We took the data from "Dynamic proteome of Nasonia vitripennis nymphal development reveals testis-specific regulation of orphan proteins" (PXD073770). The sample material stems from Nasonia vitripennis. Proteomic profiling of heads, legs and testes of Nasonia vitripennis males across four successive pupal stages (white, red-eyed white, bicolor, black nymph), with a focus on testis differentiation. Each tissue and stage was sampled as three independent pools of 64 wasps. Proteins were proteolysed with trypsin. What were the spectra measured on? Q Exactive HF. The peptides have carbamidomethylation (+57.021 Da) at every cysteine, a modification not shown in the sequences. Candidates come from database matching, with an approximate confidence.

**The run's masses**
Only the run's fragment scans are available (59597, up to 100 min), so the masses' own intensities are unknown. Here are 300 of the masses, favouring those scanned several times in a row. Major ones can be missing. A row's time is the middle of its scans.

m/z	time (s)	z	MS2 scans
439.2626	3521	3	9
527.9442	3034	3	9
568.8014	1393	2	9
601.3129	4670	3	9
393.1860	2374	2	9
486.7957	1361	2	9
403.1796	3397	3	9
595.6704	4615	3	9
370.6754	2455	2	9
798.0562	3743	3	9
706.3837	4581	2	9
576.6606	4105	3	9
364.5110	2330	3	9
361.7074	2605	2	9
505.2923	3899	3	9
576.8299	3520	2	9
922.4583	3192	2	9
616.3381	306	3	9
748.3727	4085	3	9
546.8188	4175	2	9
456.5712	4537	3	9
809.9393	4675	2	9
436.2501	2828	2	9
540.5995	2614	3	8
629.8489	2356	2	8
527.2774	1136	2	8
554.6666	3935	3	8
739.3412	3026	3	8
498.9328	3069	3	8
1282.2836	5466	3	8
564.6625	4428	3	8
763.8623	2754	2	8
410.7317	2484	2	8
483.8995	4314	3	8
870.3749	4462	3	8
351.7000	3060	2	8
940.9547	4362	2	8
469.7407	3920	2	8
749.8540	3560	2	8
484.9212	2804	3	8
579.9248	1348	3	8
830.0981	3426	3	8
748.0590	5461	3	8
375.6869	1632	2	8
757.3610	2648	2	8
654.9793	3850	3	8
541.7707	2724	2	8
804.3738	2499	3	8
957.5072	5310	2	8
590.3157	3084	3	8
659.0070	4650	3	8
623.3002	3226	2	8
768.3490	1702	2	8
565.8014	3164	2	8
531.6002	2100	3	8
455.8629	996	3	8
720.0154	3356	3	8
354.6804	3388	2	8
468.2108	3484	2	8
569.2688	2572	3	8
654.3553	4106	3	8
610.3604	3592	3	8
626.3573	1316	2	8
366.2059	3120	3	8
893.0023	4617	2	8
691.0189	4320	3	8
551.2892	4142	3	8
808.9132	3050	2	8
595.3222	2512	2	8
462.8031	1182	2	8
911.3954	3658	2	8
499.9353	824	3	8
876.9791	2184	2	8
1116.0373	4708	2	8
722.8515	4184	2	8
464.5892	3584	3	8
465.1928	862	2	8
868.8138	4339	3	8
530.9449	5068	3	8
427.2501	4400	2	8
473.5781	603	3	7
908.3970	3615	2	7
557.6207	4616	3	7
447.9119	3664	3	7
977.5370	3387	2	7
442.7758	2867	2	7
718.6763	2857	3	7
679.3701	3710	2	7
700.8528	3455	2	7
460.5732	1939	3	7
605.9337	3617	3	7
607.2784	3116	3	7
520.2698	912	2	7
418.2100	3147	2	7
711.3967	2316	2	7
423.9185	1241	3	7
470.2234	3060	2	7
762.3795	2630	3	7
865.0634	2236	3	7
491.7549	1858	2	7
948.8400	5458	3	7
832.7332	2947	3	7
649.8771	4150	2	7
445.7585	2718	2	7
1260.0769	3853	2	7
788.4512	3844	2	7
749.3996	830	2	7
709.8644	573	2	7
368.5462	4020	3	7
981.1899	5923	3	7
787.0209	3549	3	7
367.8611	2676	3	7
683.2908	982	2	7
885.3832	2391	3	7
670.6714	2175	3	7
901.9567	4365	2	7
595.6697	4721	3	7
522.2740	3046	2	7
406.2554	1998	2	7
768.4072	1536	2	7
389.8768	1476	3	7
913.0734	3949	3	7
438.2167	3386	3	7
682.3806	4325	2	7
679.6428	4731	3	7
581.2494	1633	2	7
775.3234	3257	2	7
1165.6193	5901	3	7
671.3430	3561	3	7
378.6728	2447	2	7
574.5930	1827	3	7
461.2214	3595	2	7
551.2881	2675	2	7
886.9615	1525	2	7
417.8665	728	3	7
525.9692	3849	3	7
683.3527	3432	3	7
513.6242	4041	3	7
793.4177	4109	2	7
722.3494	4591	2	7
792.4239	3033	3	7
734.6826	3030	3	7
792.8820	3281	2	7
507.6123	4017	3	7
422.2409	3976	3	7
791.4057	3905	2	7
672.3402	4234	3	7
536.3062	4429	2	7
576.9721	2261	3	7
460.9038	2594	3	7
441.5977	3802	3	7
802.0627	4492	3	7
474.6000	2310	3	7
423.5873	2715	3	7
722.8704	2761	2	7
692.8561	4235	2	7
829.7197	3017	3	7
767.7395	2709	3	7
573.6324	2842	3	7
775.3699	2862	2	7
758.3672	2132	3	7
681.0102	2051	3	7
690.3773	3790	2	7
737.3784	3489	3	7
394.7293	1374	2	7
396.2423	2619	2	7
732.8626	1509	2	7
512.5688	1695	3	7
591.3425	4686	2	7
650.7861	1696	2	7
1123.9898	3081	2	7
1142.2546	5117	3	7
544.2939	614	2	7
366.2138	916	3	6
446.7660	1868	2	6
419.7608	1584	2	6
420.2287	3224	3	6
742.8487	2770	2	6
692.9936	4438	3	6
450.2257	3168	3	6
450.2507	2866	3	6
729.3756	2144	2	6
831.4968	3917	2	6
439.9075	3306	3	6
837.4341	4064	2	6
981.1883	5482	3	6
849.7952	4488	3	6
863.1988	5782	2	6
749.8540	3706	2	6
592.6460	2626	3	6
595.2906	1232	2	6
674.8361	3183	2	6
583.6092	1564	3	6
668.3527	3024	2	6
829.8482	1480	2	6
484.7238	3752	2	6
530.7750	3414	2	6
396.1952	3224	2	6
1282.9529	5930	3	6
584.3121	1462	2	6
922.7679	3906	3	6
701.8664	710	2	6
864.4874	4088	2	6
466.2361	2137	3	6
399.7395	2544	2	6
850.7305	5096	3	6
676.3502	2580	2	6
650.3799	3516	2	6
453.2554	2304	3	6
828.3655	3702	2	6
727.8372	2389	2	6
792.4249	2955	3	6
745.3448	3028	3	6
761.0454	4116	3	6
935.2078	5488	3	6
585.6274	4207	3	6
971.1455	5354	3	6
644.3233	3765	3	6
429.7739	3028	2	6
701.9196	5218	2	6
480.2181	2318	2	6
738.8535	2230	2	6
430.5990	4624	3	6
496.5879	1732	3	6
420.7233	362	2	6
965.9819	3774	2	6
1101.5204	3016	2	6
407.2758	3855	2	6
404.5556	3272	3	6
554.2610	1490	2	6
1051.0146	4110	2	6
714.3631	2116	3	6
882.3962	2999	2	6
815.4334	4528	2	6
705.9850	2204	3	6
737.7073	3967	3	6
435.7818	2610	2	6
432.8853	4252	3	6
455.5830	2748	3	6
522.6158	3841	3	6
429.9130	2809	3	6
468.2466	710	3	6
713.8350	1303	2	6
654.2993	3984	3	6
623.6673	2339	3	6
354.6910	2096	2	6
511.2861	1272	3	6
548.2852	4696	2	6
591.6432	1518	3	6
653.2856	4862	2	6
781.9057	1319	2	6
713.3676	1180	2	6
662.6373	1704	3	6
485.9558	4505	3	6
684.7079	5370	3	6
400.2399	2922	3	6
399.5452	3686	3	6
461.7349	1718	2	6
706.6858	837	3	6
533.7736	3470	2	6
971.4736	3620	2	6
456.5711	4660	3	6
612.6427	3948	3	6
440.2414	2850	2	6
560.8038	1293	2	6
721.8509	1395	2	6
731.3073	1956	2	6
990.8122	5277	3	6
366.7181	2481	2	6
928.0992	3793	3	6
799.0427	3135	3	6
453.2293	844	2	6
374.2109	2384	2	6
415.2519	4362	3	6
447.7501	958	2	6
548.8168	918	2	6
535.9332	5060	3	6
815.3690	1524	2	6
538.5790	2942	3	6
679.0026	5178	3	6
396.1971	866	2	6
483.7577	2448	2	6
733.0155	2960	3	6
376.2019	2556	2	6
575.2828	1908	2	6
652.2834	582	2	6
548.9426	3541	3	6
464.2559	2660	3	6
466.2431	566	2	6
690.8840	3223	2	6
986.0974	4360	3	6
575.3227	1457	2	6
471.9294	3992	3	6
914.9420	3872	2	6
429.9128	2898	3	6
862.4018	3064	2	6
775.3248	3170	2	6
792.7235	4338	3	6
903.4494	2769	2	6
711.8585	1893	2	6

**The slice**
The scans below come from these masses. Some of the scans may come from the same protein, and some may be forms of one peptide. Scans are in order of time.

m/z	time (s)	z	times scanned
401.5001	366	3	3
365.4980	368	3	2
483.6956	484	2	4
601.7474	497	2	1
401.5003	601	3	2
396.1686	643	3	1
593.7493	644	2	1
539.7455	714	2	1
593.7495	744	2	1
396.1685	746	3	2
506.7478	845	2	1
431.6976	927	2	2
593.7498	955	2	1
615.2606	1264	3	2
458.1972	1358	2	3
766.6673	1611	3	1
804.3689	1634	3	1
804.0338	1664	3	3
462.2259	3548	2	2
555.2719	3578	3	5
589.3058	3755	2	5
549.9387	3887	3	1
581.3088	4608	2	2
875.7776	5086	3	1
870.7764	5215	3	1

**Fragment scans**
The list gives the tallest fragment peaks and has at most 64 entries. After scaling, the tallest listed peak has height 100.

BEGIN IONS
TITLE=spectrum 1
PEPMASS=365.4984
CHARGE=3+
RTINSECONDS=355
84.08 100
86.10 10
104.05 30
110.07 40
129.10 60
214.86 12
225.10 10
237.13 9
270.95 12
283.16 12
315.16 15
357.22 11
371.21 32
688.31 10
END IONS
Identified fragments: 84.08 = immonium K-NH3, 104.05 = immonium M, 110.07 = immonium H, 129.10 = y1-H2O+, 371.21 = y3+, 688.31 = y6+
Likeliest peptide: KMM[Oxidation]DAMHSK
Chance of being right: 0.45
Also possible: KM[Oxidation]MDAMHSK (prob. 0.30); KMMDAM[Oxidation]HSK (prob. 0.10)
Localization is not certain.

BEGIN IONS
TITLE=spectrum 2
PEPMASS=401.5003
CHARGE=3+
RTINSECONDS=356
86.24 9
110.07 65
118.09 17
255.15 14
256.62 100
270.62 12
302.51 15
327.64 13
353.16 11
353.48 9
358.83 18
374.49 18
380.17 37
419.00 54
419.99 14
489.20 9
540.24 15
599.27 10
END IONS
Identified fragments: 110.07 = immonium H, 118.09 = y1+, 255.15 = y2+, 270.62 = b4++, 327.64 = b5++, 380.17 = prec-CH4SO+++, 540.24 = b4+
Likeliest peptide: MRDHNM[Oxidation]M[Oxidation]HV
Chance of being right: 0.99

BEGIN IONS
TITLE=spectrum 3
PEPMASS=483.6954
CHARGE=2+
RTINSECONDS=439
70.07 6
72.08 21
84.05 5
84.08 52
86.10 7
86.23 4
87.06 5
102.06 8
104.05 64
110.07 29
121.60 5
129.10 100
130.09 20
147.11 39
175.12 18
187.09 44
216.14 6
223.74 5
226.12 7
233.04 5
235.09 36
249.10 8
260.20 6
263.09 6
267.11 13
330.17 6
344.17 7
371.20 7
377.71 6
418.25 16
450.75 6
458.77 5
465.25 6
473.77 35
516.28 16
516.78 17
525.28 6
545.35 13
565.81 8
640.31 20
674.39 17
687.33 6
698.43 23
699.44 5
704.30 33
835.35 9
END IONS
Identified fragments: 84.08 = immonium K-NH3, 104.05 = immonium M, 110.07 = immonium H, 129.10 = y1-H2O+, 130.09 = y1-NH3+, 147.11 = y1+, 216.14 = y2-H2O+, 235.09 = a2+, 263.09 = b2+, 371.20 = y3+, 525.28 = y5-CH4SO+, 640.31 = y6-CH4SO+, 704.30 = y6+, 835.35 = y7+
Likeliest peptide: MMDAM[Oxidation]HSK
Chance of being right: 0.99

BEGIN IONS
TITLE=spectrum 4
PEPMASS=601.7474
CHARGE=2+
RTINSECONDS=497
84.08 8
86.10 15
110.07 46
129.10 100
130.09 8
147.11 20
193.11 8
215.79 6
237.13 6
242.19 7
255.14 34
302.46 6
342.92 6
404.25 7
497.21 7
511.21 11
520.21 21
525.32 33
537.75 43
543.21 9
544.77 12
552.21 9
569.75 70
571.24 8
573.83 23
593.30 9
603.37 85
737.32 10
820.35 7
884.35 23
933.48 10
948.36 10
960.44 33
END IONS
Identified fragments: 110.07 = immonium H, 237.13 = y2-H2O+, 255.14 = y2+, 543.21 = b8++, 569.75 = prec-CH4SO++, 884.35 = b7-CH4SO+, 948.36 = b7+
Likeliest peptide: M[Oxidation]RDHNM[Oxidation]MHV
Chance of being right: 0.40
Also possible: M[Oxidation]RDHNMM[Oxidation]HV (prob. 0.25); MRDHNM[Oxidation]M[Oxidation]HV (prob. 0.25)
Localization is not certain.

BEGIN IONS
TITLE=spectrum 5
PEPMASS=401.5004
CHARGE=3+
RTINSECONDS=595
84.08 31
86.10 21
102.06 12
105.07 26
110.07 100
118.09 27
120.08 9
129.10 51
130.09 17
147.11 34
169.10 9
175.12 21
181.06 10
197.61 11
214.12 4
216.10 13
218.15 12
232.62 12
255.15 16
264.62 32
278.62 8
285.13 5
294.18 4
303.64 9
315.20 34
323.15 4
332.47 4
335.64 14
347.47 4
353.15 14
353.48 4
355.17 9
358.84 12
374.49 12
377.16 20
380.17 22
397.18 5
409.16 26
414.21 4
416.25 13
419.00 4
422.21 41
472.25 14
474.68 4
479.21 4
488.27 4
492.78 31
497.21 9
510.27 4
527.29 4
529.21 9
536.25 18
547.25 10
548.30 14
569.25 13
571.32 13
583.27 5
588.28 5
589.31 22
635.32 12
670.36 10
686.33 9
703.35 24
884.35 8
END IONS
Identified fragments: 110.07 = immonium H, 118.09 = y1+, 255.15 = y2+, 278.62 = b4++, 335.64 = b5++, 355.17 = b3-CH4SO+, 380.17 = prec-CH4SO+++, 409.16 = b6++, 474.68 = b7++, 583.27 = y5-CH4SO+, 884.35 = b7-CH4SO+
Likeliest peptide: M[Oxidation]RDHNM[Oxidation]MHV
Chance of being right: 0.90
Also possible: M[Oxidation]RDHNMM[Oxidation]HV (prob. 0.05)
Localization is not certain.

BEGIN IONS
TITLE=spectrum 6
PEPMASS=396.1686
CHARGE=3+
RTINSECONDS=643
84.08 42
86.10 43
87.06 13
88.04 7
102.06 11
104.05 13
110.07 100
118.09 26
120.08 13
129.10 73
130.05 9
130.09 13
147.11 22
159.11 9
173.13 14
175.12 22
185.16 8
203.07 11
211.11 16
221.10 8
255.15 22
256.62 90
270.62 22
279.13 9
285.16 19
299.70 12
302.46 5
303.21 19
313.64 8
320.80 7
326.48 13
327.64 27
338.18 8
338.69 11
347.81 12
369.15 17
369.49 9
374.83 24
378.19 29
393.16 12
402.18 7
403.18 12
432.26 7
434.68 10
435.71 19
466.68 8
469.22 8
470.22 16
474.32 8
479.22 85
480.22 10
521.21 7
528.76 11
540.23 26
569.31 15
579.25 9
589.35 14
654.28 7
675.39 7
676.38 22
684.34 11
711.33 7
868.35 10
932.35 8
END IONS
Against scan 2, this peptide measures about 16.00 Da lighter. Shared peaks include scan 2's b4+, b4++, b5++, y1+ and y2+.
Identified fragments: 87.06 = immonium N, 88.04 = immonium D, 104.05 = immonium M, 110.07 = immonium H, 118.09 = y1+, 255.15 = y2+, 270.62 = b4++, 327.64 = b5++, 374.83 = prec-CH4SO+++, 393.16 = b6++, 402.18 = y3+, 403.18 = b3+, 466.68 = b7++, 469.22 = y4-CH4SO+, 540.23 = b4+, 654.28 = b5+, 868.35 = b7-CH4SO+, 932.35 = b7+
Likeliest peptide: MRDHNMM[Oxidation]HV
Chance of being right: 0.95

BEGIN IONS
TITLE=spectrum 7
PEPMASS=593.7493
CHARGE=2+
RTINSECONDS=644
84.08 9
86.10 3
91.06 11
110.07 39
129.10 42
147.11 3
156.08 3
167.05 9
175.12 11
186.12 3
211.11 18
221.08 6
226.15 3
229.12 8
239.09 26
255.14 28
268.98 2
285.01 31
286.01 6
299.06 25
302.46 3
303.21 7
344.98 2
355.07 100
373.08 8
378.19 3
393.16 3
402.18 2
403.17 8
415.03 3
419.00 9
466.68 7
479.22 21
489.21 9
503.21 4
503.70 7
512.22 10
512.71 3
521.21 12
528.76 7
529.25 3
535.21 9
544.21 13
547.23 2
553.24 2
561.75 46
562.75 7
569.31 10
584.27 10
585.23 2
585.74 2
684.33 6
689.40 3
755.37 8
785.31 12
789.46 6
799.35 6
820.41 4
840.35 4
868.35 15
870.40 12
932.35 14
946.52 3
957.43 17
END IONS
Same neutral mass as scan 6, in a different charge state and at about the same time. Recurring here: scan 6's b3+, b6++, b7+, b7++, y2+ and y3+.
Identified fragments: 110.07 = immonium H, 255.14 = y2+, 393.16 = b6++, 402.18 = y3+, 403.17 = b3+, 466.68 = b7++, 535.21 = b8++, 561.75 = prec-CH4SO++, 585.23 = prec-NH3++, 785.31 = b6+, 868.35 = b7-CH4SO+, 932.35 = b7+
Likeliest peptide: MRDHNMM[Oxidation]HV
Chance of being right: 0.99

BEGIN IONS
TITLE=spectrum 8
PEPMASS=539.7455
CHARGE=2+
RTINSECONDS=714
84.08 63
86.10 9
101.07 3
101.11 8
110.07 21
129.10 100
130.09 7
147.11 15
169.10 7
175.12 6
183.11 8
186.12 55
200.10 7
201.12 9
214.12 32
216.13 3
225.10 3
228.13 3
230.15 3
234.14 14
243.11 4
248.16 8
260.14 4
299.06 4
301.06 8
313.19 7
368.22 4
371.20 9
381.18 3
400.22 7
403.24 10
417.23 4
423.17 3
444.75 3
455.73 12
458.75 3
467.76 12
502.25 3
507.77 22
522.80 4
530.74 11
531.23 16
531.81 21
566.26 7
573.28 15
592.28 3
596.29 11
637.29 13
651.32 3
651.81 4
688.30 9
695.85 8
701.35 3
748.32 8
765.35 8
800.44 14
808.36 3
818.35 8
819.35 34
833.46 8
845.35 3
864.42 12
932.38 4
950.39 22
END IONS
Identified fragments: 84.08 = immonium K-NH3, 101.11 = a1+, 110.07 = immonium H, 129.10 = y1-H2O+, 130.09 = y1-NH3+, 147.11 = y1+, 216.13 = y2-H2O+, 234.14 = y2+, 243.11 = b2-NH3+, 260.14 = b2+, 371.20 = y3+, 423.17 = b7++, 530.74 = prec-H2O++, 531.23 = prec-NH3++, 573.28 = y5+, 688.30 = y6+, 819.35 = y7+, 845.35 = b7+, 932.38 = b8+, 950.39 = y8+
Likeliest peptide: KMMDAMHSK
Chance of being right: 0.99
Another precursor seems to contribute: NVVQAGQSM[Oxidation]K [z=2] - 214.12 = b2+, 313.19 = b3+, 381.18 = y3+, 566.26 = y5+, 637.29 = y6+, 864.42 = y8+

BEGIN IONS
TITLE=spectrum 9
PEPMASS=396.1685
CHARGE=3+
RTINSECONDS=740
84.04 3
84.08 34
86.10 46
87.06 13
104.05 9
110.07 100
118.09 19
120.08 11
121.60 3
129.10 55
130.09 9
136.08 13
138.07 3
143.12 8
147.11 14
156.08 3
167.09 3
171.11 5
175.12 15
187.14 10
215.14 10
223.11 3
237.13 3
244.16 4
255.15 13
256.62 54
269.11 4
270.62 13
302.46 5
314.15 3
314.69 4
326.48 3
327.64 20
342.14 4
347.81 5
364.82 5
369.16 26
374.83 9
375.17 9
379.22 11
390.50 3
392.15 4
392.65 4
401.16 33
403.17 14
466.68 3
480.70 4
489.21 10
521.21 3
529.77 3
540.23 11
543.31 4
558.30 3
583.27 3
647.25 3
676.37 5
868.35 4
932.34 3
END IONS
The same precursor as scan 6, but 2 min later. A modification may sit on another residue here, which would move the fragments between the two sites. Shared peaks include that scan's b3+, b4+, b4++, b5++, b7+, b7++, y1+ and y2+.
Identified fragments: 87.06 = immonium N, 104.05 = immonium M, 110.07 = immonium H, 118.09 = y1+, 237.13 = y2-H2O+, 255.15 = y2+, 270.62 = b4++, 327.64 = b5++, 374.83 = prec-CH4SO+++, 375.17 = prec-CH4SO+++ isotope, 390.50 = prec-NH3+++, 392.15 = b6-H2O++, 401.16 = b6++, 403.17 = b3+, 466.68 = b7++, 540.23 = b4+, 583.27 = y5-CH4SO+, 647.25 = y5+, 868.35 = b7-CH4SO+, 932.34 = b7+
Likeliest peptide: MRDHNM[Oxidation]MHV
Chance of being right: 0.95
Also possible: MRDHNMM[Oxidation]HV (prob. 0.05)
Localization is not certain.

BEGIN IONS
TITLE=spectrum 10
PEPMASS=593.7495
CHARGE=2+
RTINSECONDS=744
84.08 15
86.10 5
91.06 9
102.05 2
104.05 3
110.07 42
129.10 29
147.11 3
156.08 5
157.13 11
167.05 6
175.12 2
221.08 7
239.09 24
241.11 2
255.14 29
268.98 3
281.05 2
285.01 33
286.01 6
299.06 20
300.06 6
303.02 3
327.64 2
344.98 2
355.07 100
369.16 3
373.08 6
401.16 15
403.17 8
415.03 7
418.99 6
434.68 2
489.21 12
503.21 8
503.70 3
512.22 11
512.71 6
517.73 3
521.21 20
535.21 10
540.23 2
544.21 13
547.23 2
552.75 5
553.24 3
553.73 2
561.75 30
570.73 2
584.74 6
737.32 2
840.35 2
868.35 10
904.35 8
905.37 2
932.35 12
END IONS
The same precursor as scan 7, but 2 min later. A modification may sit on another residue here, which would move the fragments between the two sites. The peaks in common include scan 7's b3+, b7+, b8++ and y2+.
Identified fragments: 104.05 = immonium M, 110.07 = immonium H, 255.14 = y2+, 327.64 = b5++, 401.16 = b6++, 403.17 = b3+, 535.21 = b8++, 540.23 = b4+, 561.75 = prec-CH4SO++, 584.74 = prec-H2O++, 737.32 = b6-CH4SO+, 868.35 = b7-CH4SO+, 932.35 = b7+
Likeliest peptide: MRDHNM[Oxidation]MHV
Chance of being right: 0.95

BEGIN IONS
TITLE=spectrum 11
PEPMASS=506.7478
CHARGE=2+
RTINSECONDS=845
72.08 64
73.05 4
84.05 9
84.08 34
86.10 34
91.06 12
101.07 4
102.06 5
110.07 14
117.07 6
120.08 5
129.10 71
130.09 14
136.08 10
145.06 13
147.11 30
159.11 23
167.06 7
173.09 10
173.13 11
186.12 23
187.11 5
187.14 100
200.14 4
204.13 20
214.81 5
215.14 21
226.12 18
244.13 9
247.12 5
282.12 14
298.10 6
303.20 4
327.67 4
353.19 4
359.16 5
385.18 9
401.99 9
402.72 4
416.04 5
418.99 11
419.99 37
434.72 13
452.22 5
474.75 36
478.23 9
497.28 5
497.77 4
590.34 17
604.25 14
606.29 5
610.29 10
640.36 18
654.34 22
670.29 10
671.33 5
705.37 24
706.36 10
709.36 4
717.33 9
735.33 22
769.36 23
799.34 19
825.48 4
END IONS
Identified fragments: 72.08 = immonium V, 84.08 = immonium K-NH3, 117.07 = a2+, 120.08 = immonium F, 129.10 = y1-H2O+, 130.09 = y1-NH3+, 145.06 = b2+, 147.11 = y1+, 226.12 = b3-H2O+, 244.13 = b3+, 327.67 = y5++, 353.19 = y6-CH4SO++, 359.16 = b4+, 385.18 = y6++, 402.72 = y7-CH4SO++, 434.72 = y7++, 474.75 = prec-CH4SO++, 478.23 = y8++, 590.34 = y5-CH4SO+, 654.34 = y5+, 705.37 = y6-CH4SO+, 769.36 = y6+
Likeliest peptide: GSVDGM[Oxidation]RFK
Chance of being right: 0.99

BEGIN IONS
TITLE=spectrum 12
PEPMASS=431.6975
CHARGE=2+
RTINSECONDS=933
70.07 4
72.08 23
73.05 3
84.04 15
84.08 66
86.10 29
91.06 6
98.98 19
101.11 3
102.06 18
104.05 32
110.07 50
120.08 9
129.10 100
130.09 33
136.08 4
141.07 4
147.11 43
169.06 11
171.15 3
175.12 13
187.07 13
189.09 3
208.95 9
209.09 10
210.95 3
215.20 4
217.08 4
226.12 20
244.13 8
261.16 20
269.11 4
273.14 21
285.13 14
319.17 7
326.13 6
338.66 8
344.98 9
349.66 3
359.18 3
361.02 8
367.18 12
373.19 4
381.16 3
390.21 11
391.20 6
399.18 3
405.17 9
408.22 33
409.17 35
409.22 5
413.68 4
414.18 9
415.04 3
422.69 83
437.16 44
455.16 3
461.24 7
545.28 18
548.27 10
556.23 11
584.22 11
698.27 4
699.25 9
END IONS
Identified fragments: 84.04 = immonium E-H2O, 84.08 = immonium K-NH3, 101.11 = immonium K, 102.06 = a1+, 104.05 = immonium M, 110.07 = immonium H, 120.08 = immonium F, 129.10 = y1-H2O+, 130.09 = y1-NH3+, 147.11 = y1+, 169.06 = b2-H2O+, 187.07 = b2+, 244.13 = y2-NH3+, 261.16 = y2+, 269.11 = internal MH, 273.14 = y4++, 285.13 = internal HF, 326.13 = internal GMH, 338.66 = y5++, 367.18 = y6++, 391.20 = y3-NH3+, 399.18 = internal HFN, 408.22 = y3+, 422.69 = prec-H2O++, 437.16 = b4-H2O+, 455.16 = b4+, 545.28 = y4+, 584.22 = b5-H2O+, 698.27 = b6-H2O+, 699.25 = b6-NH3+
Likeliest peptide: EGMHFNK
Chance of being right: 0.99

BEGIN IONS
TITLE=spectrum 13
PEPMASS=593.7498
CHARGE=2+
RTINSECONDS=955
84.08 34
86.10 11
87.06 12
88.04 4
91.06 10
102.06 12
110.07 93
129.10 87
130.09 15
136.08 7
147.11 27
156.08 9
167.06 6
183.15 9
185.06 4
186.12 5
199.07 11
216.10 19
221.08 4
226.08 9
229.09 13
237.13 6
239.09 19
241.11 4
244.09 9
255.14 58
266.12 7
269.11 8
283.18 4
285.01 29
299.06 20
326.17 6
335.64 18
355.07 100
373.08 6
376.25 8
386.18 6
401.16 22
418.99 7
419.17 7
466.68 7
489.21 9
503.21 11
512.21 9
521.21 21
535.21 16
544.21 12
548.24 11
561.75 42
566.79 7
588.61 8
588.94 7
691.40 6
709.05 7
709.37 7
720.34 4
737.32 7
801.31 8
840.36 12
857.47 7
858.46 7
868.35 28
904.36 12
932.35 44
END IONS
The same precursor as scan 10, but 4 min later. A modification may sit on another residue here, which would move the fragments between the two sites. Recurring here: that scan's b6++, b7+, b8++ and y2+.
Identified fragments: 87.06 = immonium N, 88.04 = immonium D, 110.07 = immonium H, 237.13 = y2-H2O+, 255.14 = y2+, 335.64 = b5++, 386.18 = y3+, 401.16 = b6++, 419.17 = b3+, 466.68 = b7++, 535.21 = b8++, 561.75 = prec-CH4SO++, 801.31 = b6+, 868.35 = b7-CH4SO+, 904.36 = a7+, 932.35 = b7+
Likeliest peptide: M[Oxidation]RDHNMMHV
Chance of being right: 0.99

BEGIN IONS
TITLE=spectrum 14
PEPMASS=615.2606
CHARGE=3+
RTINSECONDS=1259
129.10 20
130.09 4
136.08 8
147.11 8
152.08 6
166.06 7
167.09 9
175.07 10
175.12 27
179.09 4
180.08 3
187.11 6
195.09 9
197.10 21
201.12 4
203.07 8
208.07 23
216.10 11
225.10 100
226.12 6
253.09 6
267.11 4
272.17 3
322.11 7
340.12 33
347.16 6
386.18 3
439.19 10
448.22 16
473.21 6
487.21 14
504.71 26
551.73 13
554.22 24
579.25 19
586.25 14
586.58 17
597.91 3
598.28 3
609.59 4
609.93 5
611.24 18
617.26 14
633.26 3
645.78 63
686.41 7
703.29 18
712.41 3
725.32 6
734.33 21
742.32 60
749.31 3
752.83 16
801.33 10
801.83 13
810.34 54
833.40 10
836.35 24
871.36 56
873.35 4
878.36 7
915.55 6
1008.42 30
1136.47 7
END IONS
Identified fragments: 136.08 = immonium Y, 175.12 = y1+, 197.10 = a2+, 216.10 = y4-NH3++, 225.10 = b2+, 226.12 = internal PQ, 253.09 = internal HD, 267.11 = internal HE, 322.11 = b3-H2O+, 340.12 = b3+, 347.16 = y3+, 439.19 = b4+, 448.22 = y4+, 487.21 = b9++, 504.71 = y8++, 551.73 = b10++, 554.22 = b5+, 579.25 = y5+, 586.25 = y15+++, 586.58 = y15+++ isotope, 609.59 = prec-NH3+++, 609.93 = prec-NH3+++ isotope, 611.24 = b6+, 617.26 = y10++, 633.26 = b11++, 645.78 = y11++, 703.29 = y12++, 742.32 = y6+, 749.31 = b13++, 752.83 = y13++, 801.33 = y14-H2O++, 801.83 = y14-NH3++, 810.34 = y14++, 836.35 = b8+, 871.36 = y7+, 1008.42 = y8+, 1136.47 = y9+
Likeliest peptide: SHDVDGPQHEYMTGDR
Chance of being right: 0.99

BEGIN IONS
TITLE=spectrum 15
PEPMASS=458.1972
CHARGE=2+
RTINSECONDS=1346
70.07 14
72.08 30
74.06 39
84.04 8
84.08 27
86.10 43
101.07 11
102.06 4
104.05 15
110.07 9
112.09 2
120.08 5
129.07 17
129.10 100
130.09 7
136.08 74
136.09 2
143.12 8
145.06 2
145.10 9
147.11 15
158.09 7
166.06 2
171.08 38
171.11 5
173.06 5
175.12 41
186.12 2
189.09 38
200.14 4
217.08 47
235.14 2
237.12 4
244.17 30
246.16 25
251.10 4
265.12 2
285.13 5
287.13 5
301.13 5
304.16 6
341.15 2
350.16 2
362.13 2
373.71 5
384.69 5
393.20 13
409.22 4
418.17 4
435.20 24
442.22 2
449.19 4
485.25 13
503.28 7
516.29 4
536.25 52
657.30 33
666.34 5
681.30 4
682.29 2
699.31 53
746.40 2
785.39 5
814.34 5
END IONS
Identified fragments: 74.06 = a1+, 84.04 = immonium E-H2O, 102.06 = immonium E, 104.05 = immonium M, 112.09 = immonium R-NH3, 136.08 = immonium Y, 158.09 = y1-NH3+, 175.12 = y1+, 189.09 = a2+, 217.08 = b2+, 237.12 = internal YT-CO, 265.12 = internal YT, 287.13 = y2-NH3+, 304.16 = y2+, 350.16 = y5++, 362.13 = b3-H2O+, 418.17 = y3-NH3+, 435.20 = y3+, 449.19 = prec-H2O++, 536.25 = y4+, 681.30 = y5-H2O+, 682.29 = y5-NH3+, 699.31 = y5+, 814.34 = y6+
Likeliest peptide: TDYTMER
Chance of being right: 0.99

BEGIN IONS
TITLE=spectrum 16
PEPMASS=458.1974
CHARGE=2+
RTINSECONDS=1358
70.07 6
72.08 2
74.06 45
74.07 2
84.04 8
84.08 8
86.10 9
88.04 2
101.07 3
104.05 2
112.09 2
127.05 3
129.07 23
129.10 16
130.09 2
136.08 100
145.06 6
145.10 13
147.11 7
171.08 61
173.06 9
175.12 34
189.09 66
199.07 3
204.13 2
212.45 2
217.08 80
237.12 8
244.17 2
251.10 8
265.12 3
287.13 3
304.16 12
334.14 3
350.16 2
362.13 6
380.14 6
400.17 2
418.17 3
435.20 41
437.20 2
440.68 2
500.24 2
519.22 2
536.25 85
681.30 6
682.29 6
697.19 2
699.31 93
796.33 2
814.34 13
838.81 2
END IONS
Same precursor as scan 15 and at about the same time. Recurring here: scan 15's b2+, y1+, y2+, y3+, y4+, y5+, y5++ and y6+.
Identified fragments: 74.06 = a1+, 84.04 = immonium E-H2O, 88.04 = immonium D, 104.05 = immonium M, 112.09 = immonium R-NH3, 136.08 = immonium Y, 175.12 = y1+, 189.09 = a2+, 199.07 = b2-H2O+, 217.08 = b2+, 237.12 = internal YT-CO, 265.12 = internal YT, 287.13 = y2-NH3+, 304.16 = y2+, 350.16 = y5++, 362.13 = b3-H2O+, 380.14 = b3+, 418.17 = y3-NH3+, 435.20 = y3+, 519.22 = y4-NH3+, 536.25 = y4+, 681.30 = y5-H2O+, 682.29 = y5-NH3+, 699.31 = y5+, 796.33 = y6-H2O+, 814.34 = y6+
Likeliest peptide: TDYTMER
Chance of being right: 0.99

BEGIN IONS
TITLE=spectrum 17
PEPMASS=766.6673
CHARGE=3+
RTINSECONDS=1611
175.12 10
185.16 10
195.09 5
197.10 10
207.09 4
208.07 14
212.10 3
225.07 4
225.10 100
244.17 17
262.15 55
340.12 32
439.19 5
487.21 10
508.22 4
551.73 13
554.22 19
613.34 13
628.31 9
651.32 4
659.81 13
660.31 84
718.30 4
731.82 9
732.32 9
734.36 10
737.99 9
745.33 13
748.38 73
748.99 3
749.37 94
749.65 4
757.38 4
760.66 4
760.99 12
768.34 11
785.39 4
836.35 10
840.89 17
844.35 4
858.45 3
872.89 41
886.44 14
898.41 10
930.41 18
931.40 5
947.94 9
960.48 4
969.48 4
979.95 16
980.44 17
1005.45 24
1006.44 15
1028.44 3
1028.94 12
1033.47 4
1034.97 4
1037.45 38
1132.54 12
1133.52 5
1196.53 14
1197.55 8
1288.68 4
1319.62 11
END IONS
Compared with scan 14, the neutral mass is about 454.22 Da heavier. The peaks in common include that scan's b2+, b3+, b4+, b5+, b8+, b9++ and b10++. Moved by the same mass, divided by the ion's charge: scan 14's y5+ to 1033.47 (y8+ here), y6+ to 1196.53 (y9+ here), y8++ to 731.82 (y11++ here), y11++ to 872.89 (y14++ here), y12++ to 930.41 (y15++ here).
Identified fragments: 197.10 = a2+, 207.09 = b2-H2O+, 225.10 = b2+, 340.12 = b3+, 439.19 = b4+, 487.21 = b9++, 551.73 = b10++, 554.22 = b5+, 613.34 = y4+, 731.82 = y11++, 732.32 = y11++ isotope, 745.33 = prec-CH4SO+++, 760.66 = prec-H2O+++, 760.99 = prec-NH3+++, 785.39 = y6+, 836.35 = b8+, 840.89 = y14-CH4SO++, 872.89 = y14++, 886.44 = y7+, 898.41 = y15-CH4SO++, 930.41 = y15++, 947.94 = y16-CH4SO++, 969.48 = y8-CH4SO+, 979.95 = y16++, 1005.45 = y17-CH4SO++, 1028.44 = y17-H2O++, 1028.94 = y17-NH3++, 1033.47 = y8+, 1037.45 = y17++, 1132.54 = y9-CH4SO+, 1196.53 = y9+
Likeliest peptide: SHDVDGPQHEYM[Oxidation]TGDRFYK
Chance of being right: 0.99

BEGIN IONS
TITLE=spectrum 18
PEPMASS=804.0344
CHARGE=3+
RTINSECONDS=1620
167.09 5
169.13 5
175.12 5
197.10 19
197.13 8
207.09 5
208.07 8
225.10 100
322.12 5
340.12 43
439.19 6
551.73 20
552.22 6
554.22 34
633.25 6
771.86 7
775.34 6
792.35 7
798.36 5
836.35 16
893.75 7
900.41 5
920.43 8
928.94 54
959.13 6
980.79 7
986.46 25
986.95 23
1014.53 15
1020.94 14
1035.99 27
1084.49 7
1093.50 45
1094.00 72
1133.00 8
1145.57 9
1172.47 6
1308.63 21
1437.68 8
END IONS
Compared with scan 14, this peptide measures about 566.32 Da heavier. The peaks in common include scan 14's b2+, b3+, b4+, b5+, b8+ and b10++. Moved by the same mass, divided by the ion's charge: that scan's y4+ to 1014.53 (y8+ here), y5+ to 1145.57 (y9+ here), y6+ to 1308.63 (y10+ here), y7+ to 1437.68 (y11+ here), y11++ to 928.94 (y15++ here).
Identified fragments: 197.10 = a2+, 207.09 = b2-H2O+, 225.10 = b2+, 322.12 = b3-H2O+, 340.12 = b3+, 439.19 = b4+, 551.73 = b10++, 554.22 = b5+, 798.36 = prec-NH3+++, 836.35 = b8+, 920.43 = y15-NH3++, 928.94 = y15++, 986.46 = y16++, 1014.53 = y8+, 1035.99 = y17++, 1084.49 = y18-H2O++, 1093.50 = y18++, 1094.00 = y18++ isotope, 1145.57 = y9+, 1308.63 = y10+, 1437.68 = y11+
Likeliest peptide: SHDVDGPQHEYMTGDRFYKK
Chance of being right: 0.90

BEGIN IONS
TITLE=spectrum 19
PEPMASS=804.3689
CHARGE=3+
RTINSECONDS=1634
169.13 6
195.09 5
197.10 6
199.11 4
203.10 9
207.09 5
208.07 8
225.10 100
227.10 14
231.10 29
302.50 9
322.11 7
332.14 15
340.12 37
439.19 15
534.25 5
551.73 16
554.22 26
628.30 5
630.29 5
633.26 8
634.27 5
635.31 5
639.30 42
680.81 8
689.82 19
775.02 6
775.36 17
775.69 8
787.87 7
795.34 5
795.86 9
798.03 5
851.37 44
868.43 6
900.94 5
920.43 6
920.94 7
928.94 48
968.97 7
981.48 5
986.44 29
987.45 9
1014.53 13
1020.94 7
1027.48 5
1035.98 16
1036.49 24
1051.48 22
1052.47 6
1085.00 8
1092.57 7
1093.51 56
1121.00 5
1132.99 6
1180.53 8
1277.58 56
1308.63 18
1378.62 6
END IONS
Identified fragments: 197.10 = a2+, 207.09 = b2-H2O+, 225.10 = b2+, 322.11 = b3-H2O+, 340.12 = b3+, 439.19 = b4+, 551.73 = b10++, 554.22 = b5+, 633.26 = b11++, 775.02 = y19+++, 787.87 = y12++, 798.03 = prec-H2O+++, 920.43 = y15-NH3++, 928.94 = y15++, 986.44 = y16++, 1014.53 = y8+, 1027.48 = y17-NH3++, 1035.98 = y17++, 1036.49 = y17++ isotope, 1093.51 = y18++, 1308.63 = y10+
Likeliest peptide: SHDVDGPQHEYMTGDRFYKK via the M+1 peak
Chance of being right: 0.90

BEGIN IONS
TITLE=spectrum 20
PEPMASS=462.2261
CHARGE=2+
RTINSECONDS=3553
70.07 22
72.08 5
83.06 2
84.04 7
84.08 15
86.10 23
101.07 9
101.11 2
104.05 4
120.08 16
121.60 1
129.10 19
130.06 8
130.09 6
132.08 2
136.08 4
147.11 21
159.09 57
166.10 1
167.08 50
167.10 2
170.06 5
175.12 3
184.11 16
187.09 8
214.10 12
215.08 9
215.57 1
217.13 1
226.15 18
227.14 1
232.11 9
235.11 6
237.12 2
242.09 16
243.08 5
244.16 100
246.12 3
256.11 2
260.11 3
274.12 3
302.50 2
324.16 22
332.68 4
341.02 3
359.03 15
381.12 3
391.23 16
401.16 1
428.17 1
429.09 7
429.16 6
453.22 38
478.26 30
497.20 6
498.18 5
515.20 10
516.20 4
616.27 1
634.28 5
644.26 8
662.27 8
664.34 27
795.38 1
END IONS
Identified fragments: 70.07 = immonium P, 84.04 = immonium Q-NH3, 84.08 = immonium K-NH3, 101.07 = a1+, 101.11 = immonium K, 104.05 = immonium M, 120.08 = immonium F, 129.10 = y1-H2O+, 130.09 = y1-NH3+, 147.11 = y1+, 159.09 = immonium W, 226.15 = y2-H2O+, 227.14 = y2-NH3+, 232.11 = a2+, 235.11 = internal SF, 242.09 = b2-H2O+, 243.08 = b2-NH3+, 244.16 = y2+, 246.12 = internal WS-CO, 256.11 = internal WS-H2O, 260.11 = b2+, 274.12 = internal WS, 324.16 = y5-NH3++, 332.68 = y5++, 391.23 = y3+, 428.17 = b3-H2O+, 429.16 = b3-NH3+, 453.22 = prec-H2O++, 478.26 = y4+, 515.20 = b4-H2O+, 662.27 = b5-H2O+, 664.34 = y5+, 795.38 = y6+
Likeliest peptide: QMWSFPK
Chance of being right: 0.99

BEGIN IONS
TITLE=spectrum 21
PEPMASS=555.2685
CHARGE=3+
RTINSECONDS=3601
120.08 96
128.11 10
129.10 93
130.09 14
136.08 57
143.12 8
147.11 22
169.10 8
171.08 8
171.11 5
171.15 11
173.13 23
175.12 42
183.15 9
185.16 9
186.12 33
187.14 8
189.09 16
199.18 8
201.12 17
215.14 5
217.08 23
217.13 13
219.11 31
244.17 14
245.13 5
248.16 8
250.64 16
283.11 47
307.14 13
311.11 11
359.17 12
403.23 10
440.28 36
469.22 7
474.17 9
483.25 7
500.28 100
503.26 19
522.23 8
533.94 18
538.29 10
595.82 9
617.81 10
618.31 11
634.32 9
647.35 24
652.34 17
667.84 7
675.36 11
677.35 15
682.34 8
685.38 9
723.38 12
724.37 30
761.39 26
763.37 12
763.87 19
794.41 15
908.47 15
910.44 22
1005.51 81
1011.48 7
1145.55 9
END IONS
Identified fragments: 120.08 = immonium F, 136.08 = immonium Y, 175.12 = y1+, 186.12 = internal GK, 217.13 = internal PF-CO, 245.13 = internal PF, 250.64 = y4++, 283.11 = a2+, 311.11 = b2+, 359.17 = internal PFN, 403.23 = y3+, 474.17 = b3+, 483.25 = y4-NH3+, 500.28 = y4+, 503.26 = y8++, 533.94 = prec-CH4SO+++, 595.82 = y10++, 647.35 = y5+, 677.35 = y11++, 761.39 = y6+, 908.47 = y7+, 1005.51 = y8+
Likeliest peptide: M[Oxidation]YYGKPFNFPIDR
Chance of being right: 0.99

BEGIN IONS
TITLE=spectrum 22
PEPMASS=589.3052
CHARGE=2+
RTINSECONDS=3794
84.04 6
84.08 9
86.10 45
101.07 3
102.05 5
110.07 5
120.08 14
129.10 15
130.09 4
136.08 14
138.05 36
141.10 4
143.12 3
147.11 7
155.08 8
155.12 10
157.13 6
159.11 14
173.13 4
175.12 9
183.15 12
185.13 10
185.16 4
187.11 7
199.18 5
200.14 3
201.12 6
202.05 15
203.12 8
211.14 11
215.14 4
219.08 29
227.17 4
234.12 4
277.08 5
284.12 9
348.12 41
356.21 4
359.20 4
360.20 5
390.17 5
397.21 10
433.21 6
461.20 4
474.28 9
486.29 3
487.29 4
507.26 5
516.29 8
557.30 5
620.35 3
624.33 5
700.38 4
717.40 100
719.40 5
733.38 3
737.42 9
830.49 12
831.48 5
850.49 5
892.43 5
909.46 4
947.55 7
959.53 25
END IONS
Identified fragments: 84.04 = immonium E-H2O, 86.10 = immonium L/I, 101.07 = immonium Q, 102.05 = immonium E, 120.08 = immonium F, 155.08 = b2-CH4SO+, 175.12 = y1+, 183.15 = internal LP-CO, 211.14 = internal LP, 219.08 = b2+, 277.08 = internal M[Oxidation]E, 284.12 = b3-CH4SO+, 348.12 = b3+, 359.20 = y6++, 360.20 = y3+, 390.17 = internal M[Oxidation]EL, 397.21 = b4-CH4SO+, 433.21 = a4+, 461.20 = b4+, 507.26 = y4+, 557.30 = prec-CH4SO++, 620.35 = y5+, 700.38 = y6-NH3+, 717.40 = y6+, 830.49 = y7+, 959.53 = y8+
Likeliest peptide: AM[Oxidation]ELPIFGQR
Chance of being right: 0.99

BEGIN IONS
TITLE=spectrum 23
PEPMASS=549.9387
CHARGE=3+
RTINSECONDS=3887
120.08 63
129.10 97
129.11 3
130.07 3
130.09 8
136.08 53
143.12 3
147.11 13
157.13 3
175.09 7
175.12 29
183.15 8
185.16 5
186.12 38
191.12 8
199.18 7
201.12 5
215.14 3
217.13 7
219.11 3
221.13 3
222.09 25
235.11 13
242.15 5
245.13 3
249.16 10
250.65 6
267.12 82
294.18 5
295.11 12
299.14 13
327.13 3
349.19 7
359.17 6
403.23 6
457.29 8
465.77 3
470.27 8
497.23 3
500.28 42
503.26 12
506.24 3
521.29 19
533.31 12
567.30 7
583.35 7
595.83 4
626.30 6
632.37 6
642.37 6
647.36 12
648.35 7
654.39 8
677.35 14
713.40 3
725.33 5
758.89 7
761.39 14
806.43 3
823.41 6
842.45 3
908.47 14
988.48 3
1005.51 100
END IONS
Relative to scan 21, the neutral mass is about 15.99 Da lighter. Recurring here: scan 21's y4++, y5+, y6+, y7+, y8+, y8++, y10++ and y11++. Moved by the same mass: that scan's b2+ to 295.11.
Identified fragments: 120.08 = immonium F, 129.11 = immonium R, 136.08 = immonium Y, 175.12 = y1+, 186.12 = internal GK, 217.13 = internal PF-CO, 245.13 = internal PF, 250.65 = y4++, 267.12 = a2+, 295.11 = b2+, 299.14 = internal YY-CO, 327.13 = internal YY, 349.19 = internal YGK, 359.17 = internal PFN, 403.23 = y3+, 500.28 = y4+, 503.26 = y8++, 506.24 = internal PFNF, 567.30 = y9++, 595.83 = y10++, 647.36 = y5+, 677.35 = y11++, 758.89 = y12++, 761.39 = y6+, 908.47 = y7+, 988.48 = y8-NH3+, 1005.51 = y8+
Likeliest peptide: MYYGKPFNFPIDR
Chance of being right: 0.99

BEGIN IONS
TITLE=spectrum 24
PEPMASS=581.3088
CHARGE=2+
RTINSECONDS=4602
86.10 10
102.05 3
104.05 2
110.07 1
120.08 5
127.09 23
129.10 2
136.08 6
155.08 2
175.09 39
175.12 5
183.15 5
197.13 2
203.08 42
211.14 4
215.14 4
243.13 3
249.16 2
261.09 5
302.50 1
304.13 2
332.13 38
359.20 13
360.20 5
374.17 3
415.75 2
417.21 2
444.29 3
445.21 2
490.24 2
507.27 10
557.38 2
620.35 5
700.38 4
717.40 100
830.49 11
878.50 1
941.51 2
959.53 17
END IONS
Against scan 22, the neutral mass is about 15.99 Da lighter. The peaks in common include that scan's y1+, y3+, y4+, y5+, y6+, y6++, y7+ and y8+. Moved by the same mass: that scan's b2+ to 203.08, b3+ to 332.13, b4+ to 445.21.
Identified fragments: 86.10 = immonium L/I, 102.05 = immonium E, 104.05 = immonium M, 120.08 = immonium F, 175.09 = a2+, 175.12 = y1+, 183.15 = internal LP-CO, 203.08 = b2+, 211.14 = internal LP, 215.14 = internal EL-CO, 243.13 = internal EL, 261.09 = internal ME, 304.13 = a3+, 332.13 = b3+, 359.20 = y6++, 360.20 = y3+, 374.17 = internal MEL, 415.75 = y7++, 417.21 = a4+, 445.21 = b4+, 490.24 = y4-NH3+, 507.27 = y4+, 620.35 = y5+, 700.38 = y6-NH3+, 717.40 = y6+, 830.49 = y7+, 941.51 = y8-H2O+, 959.53 = y8+
Likeliest peptide: AMELPIFGQR
Chance of being right: 0.99

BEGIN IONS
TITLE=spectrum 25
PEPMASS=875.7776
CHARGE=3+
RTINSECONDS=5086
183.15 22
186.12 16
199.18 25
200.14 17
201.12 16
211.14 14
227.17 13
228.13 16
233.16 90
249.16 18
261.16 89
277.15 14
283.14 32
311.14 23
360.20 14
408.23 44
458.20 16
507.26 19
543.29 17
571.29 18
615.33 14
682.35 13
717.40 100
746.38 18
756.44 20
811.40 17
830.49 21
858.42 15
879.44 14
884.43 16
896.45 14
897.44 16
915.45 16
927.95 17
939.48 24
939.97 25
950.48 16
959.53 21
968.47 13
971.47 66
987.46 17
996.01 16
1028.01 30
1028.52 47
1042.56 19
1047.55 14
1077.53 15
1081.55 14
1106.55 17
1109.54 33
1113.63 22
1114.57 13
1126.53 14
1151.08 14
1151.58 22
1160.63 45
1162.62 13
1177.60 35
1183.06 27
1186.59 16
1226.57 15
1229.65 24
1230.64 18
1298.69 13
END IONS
Against scan 22, this peptide measures about 1447.72 Da heavier. The peaks in common include scan 22's y3+, y4+, y6+, y7+ and y8+.
Identified fragments: 183.15 = internal LP-CO, 186.12 = internal GK, 200.14 = internal KA, 201.12 = internal IS, 211.14 = internal LP, 233.16 = a2+, 249.16 = internal YI-CO, 261.16 = b2+, 277.15 = internal YI, 283.14 = internal FY-CO, 311.14 = internal FY, 360.20 = y3+, 408.23 = b3+, 458.20 = internal FFY, 507.26 = y4+, 543.29 = a4+, 571.29 = b4+, 717.40 = y6+, 746.38 = y13++, 830.49 = y7+, 884.43 = y15++, 927.95 = y16++, 959.53 = y8+, 971.47 = y17++, 996.01 = y18-CH4SO++, 1028.01 = y18++, 1042.56 = y9-CH4SO+, 1106.55 = y9+, 1109.54 = y19++, 1151.08 = y20-CH4SO++, 1151.58 = y20-CH4SO++ isotope, 1177.60 = y10+, 1183.06 = y20++
Likeliest peptide: LFFYISSFEEGKAM[Oxidation]ELPIFGQR
Chance of being right: 0.99

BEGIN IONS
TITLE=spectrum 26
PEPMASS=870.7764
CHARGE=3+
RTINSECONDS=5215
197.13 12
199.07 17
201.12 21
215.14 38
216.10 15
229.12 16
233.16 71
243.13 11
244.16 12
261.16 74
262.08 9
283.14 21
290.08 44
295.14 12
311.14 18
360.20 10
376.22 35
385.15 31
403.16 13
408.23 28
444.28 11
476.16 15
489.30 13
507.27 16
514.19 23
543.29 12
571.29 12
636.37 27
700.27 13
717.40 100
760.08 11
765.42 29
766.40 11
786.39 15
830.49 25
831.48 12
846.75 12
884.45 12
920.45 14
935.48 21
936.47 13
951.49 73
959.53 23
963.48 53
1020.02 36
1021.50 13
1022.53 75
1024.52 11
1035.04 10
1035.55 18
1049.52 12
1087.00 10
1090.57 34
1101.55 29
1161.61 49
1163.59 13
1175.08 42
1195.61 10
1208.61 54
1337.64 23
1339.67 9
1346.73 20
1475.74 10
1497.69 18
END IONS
Identified fragments: 201.12 = internal IS, 215.14 = internal EL-CO, 233.16 = a2+, 243.13 = internal EL, 261.16 = b2+, 283.14 = internal FY-CO, 295.14 = internal FF, 311.14 = internal FY, 360.20 = y3+, 408.23 = b3+, 507.27 = y4+, 543.29 = internal PIFGQ, 571.29 = b4+, 717.40 = y6+, 830.49 = y7+, 959.53 = y8+, 963.48 = y17++, 1020.02 = y18++, 1090.57 = y9+, 1101.55 = y19++, 1161.61 = y10+, 1175.08 = y20++, 1346.73 = y12+
Likeliest peptide: LFFYISSFEEGKAMELPIFGQR via the M+1 peak
Chance of being right: 0.99

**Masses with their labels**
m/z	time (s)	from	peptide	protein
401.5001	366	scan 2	MRDHNM[Oxidation]M[Oxidation]HV	Uncharacterized protein (A0A7M7TCF4)
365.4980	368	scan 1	KMM[Oxidation]DAMHSK (site uncertain)	Uncharacterized protein (A0A7M7TCF4)
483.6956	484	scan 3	MMDAM[Oxidation]HSK	Uncharacterized protein (A0A7M7TCF4)
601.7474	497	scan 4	M[Oxidation]RDHNM[Oxidation]MHV (site uncertain)	Uncharacterized protein (A0A7M7TCF4)
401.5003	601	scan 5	M[Oxidation]RDHNM[Oxidation]MHV (site uncertain)	Uncharacterized protein (A0A7M7TCF4)
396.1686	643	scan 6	MRDHNMM[Oxidation]HV	Uncharacterized protein (A0A7M7TCF4)
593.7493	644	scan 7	MRDHNMM[Oxidation]HV	Uncharacterized protein (A0A7M7TCF4)
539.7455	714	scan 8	KMMDAMHSK	Uncharacterized protein (A0A7M7TCF4)
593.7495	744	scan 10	MRDHNM[Oxidation]MHV	Uncharacterized protein (A0A7M7TCF4)
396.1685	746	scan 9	MRDHNM[Oxidation]MHV (site uncertain)	Uncharacterized protein (A0A7M7TCF4)
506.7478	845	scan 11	GSVDGM[Oxidation]RFK	Uncharacterized protein (A0A7M7TCF4)
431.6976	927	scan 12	EGMHFNK	Uncharacterized protein (A0A7M7TCF4)
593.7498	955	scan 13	M[Oxidation]RDHNMMHV	Uncharacterized protein (A0A7M7TCF4)
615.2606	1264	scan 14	SHDVDGPQHEYMTGDR	Uncharacterized protein (A0A7M7TCF4)
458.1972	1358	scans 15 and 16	TDYTMER	Uncharacterized protein (A0A7M7TCF4)
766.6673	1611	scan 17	SHDVDGPQHEYM[Oxidation]TGDRFYK	Uncharacterized protein (A0A7M7TCF4)
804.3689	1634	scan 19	SHDVDGPQHEYMTGDRFYKK via the M+1 peak	Uncharacterized protein (A0A7M7TCF4)
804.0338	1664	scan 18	SHDVDGPQHEYMTGDRFYKK	Uncharacterized protein (A0A7M7TCF4)
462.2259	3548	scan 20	QMWSFPK	Uncharacterized protein (A0A7M7TCF4)
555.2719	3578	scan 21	M[Oxidation]YYGKPFNFPIDR	Uncharacterized protein (A0A7M7TCF4)
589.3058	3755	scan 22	AM[Oxidation]ELPIFGQR	Uncharacterized protein (A0A7M7TCF4)
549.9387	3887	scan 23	MYYGKPFNFPIDR	Uncharacterized protein (A0A7M7TCF4)
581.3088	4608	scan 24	AMELPIFGQR	Uncharacterized protein (A0A7M7TCF4)
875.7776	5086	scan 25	LFFYISSFEEGKAM[Oxidation]ELPIFGQR	Uncharacterized protein (A0A7M7TCF4)
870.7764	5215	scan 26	LFFYISSFEEGKAMELPIFGQR via the M+1 peak	Uncharacterized protein (A0A7M7TCF4)

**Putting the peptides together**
- Scans 1, 2, 3, 4, 5, 6, 7, 8, 9, 10, 11, 12, 13, 14, 15, 16, 17, 18, 19, 20, 21, 22, 23, 24, 25 and 26: 13 peptides of Uncharacterized protein (A0A7M7TCF4). These scans cover residues 580-621, 628-671 and 767-782 of its 782 residues.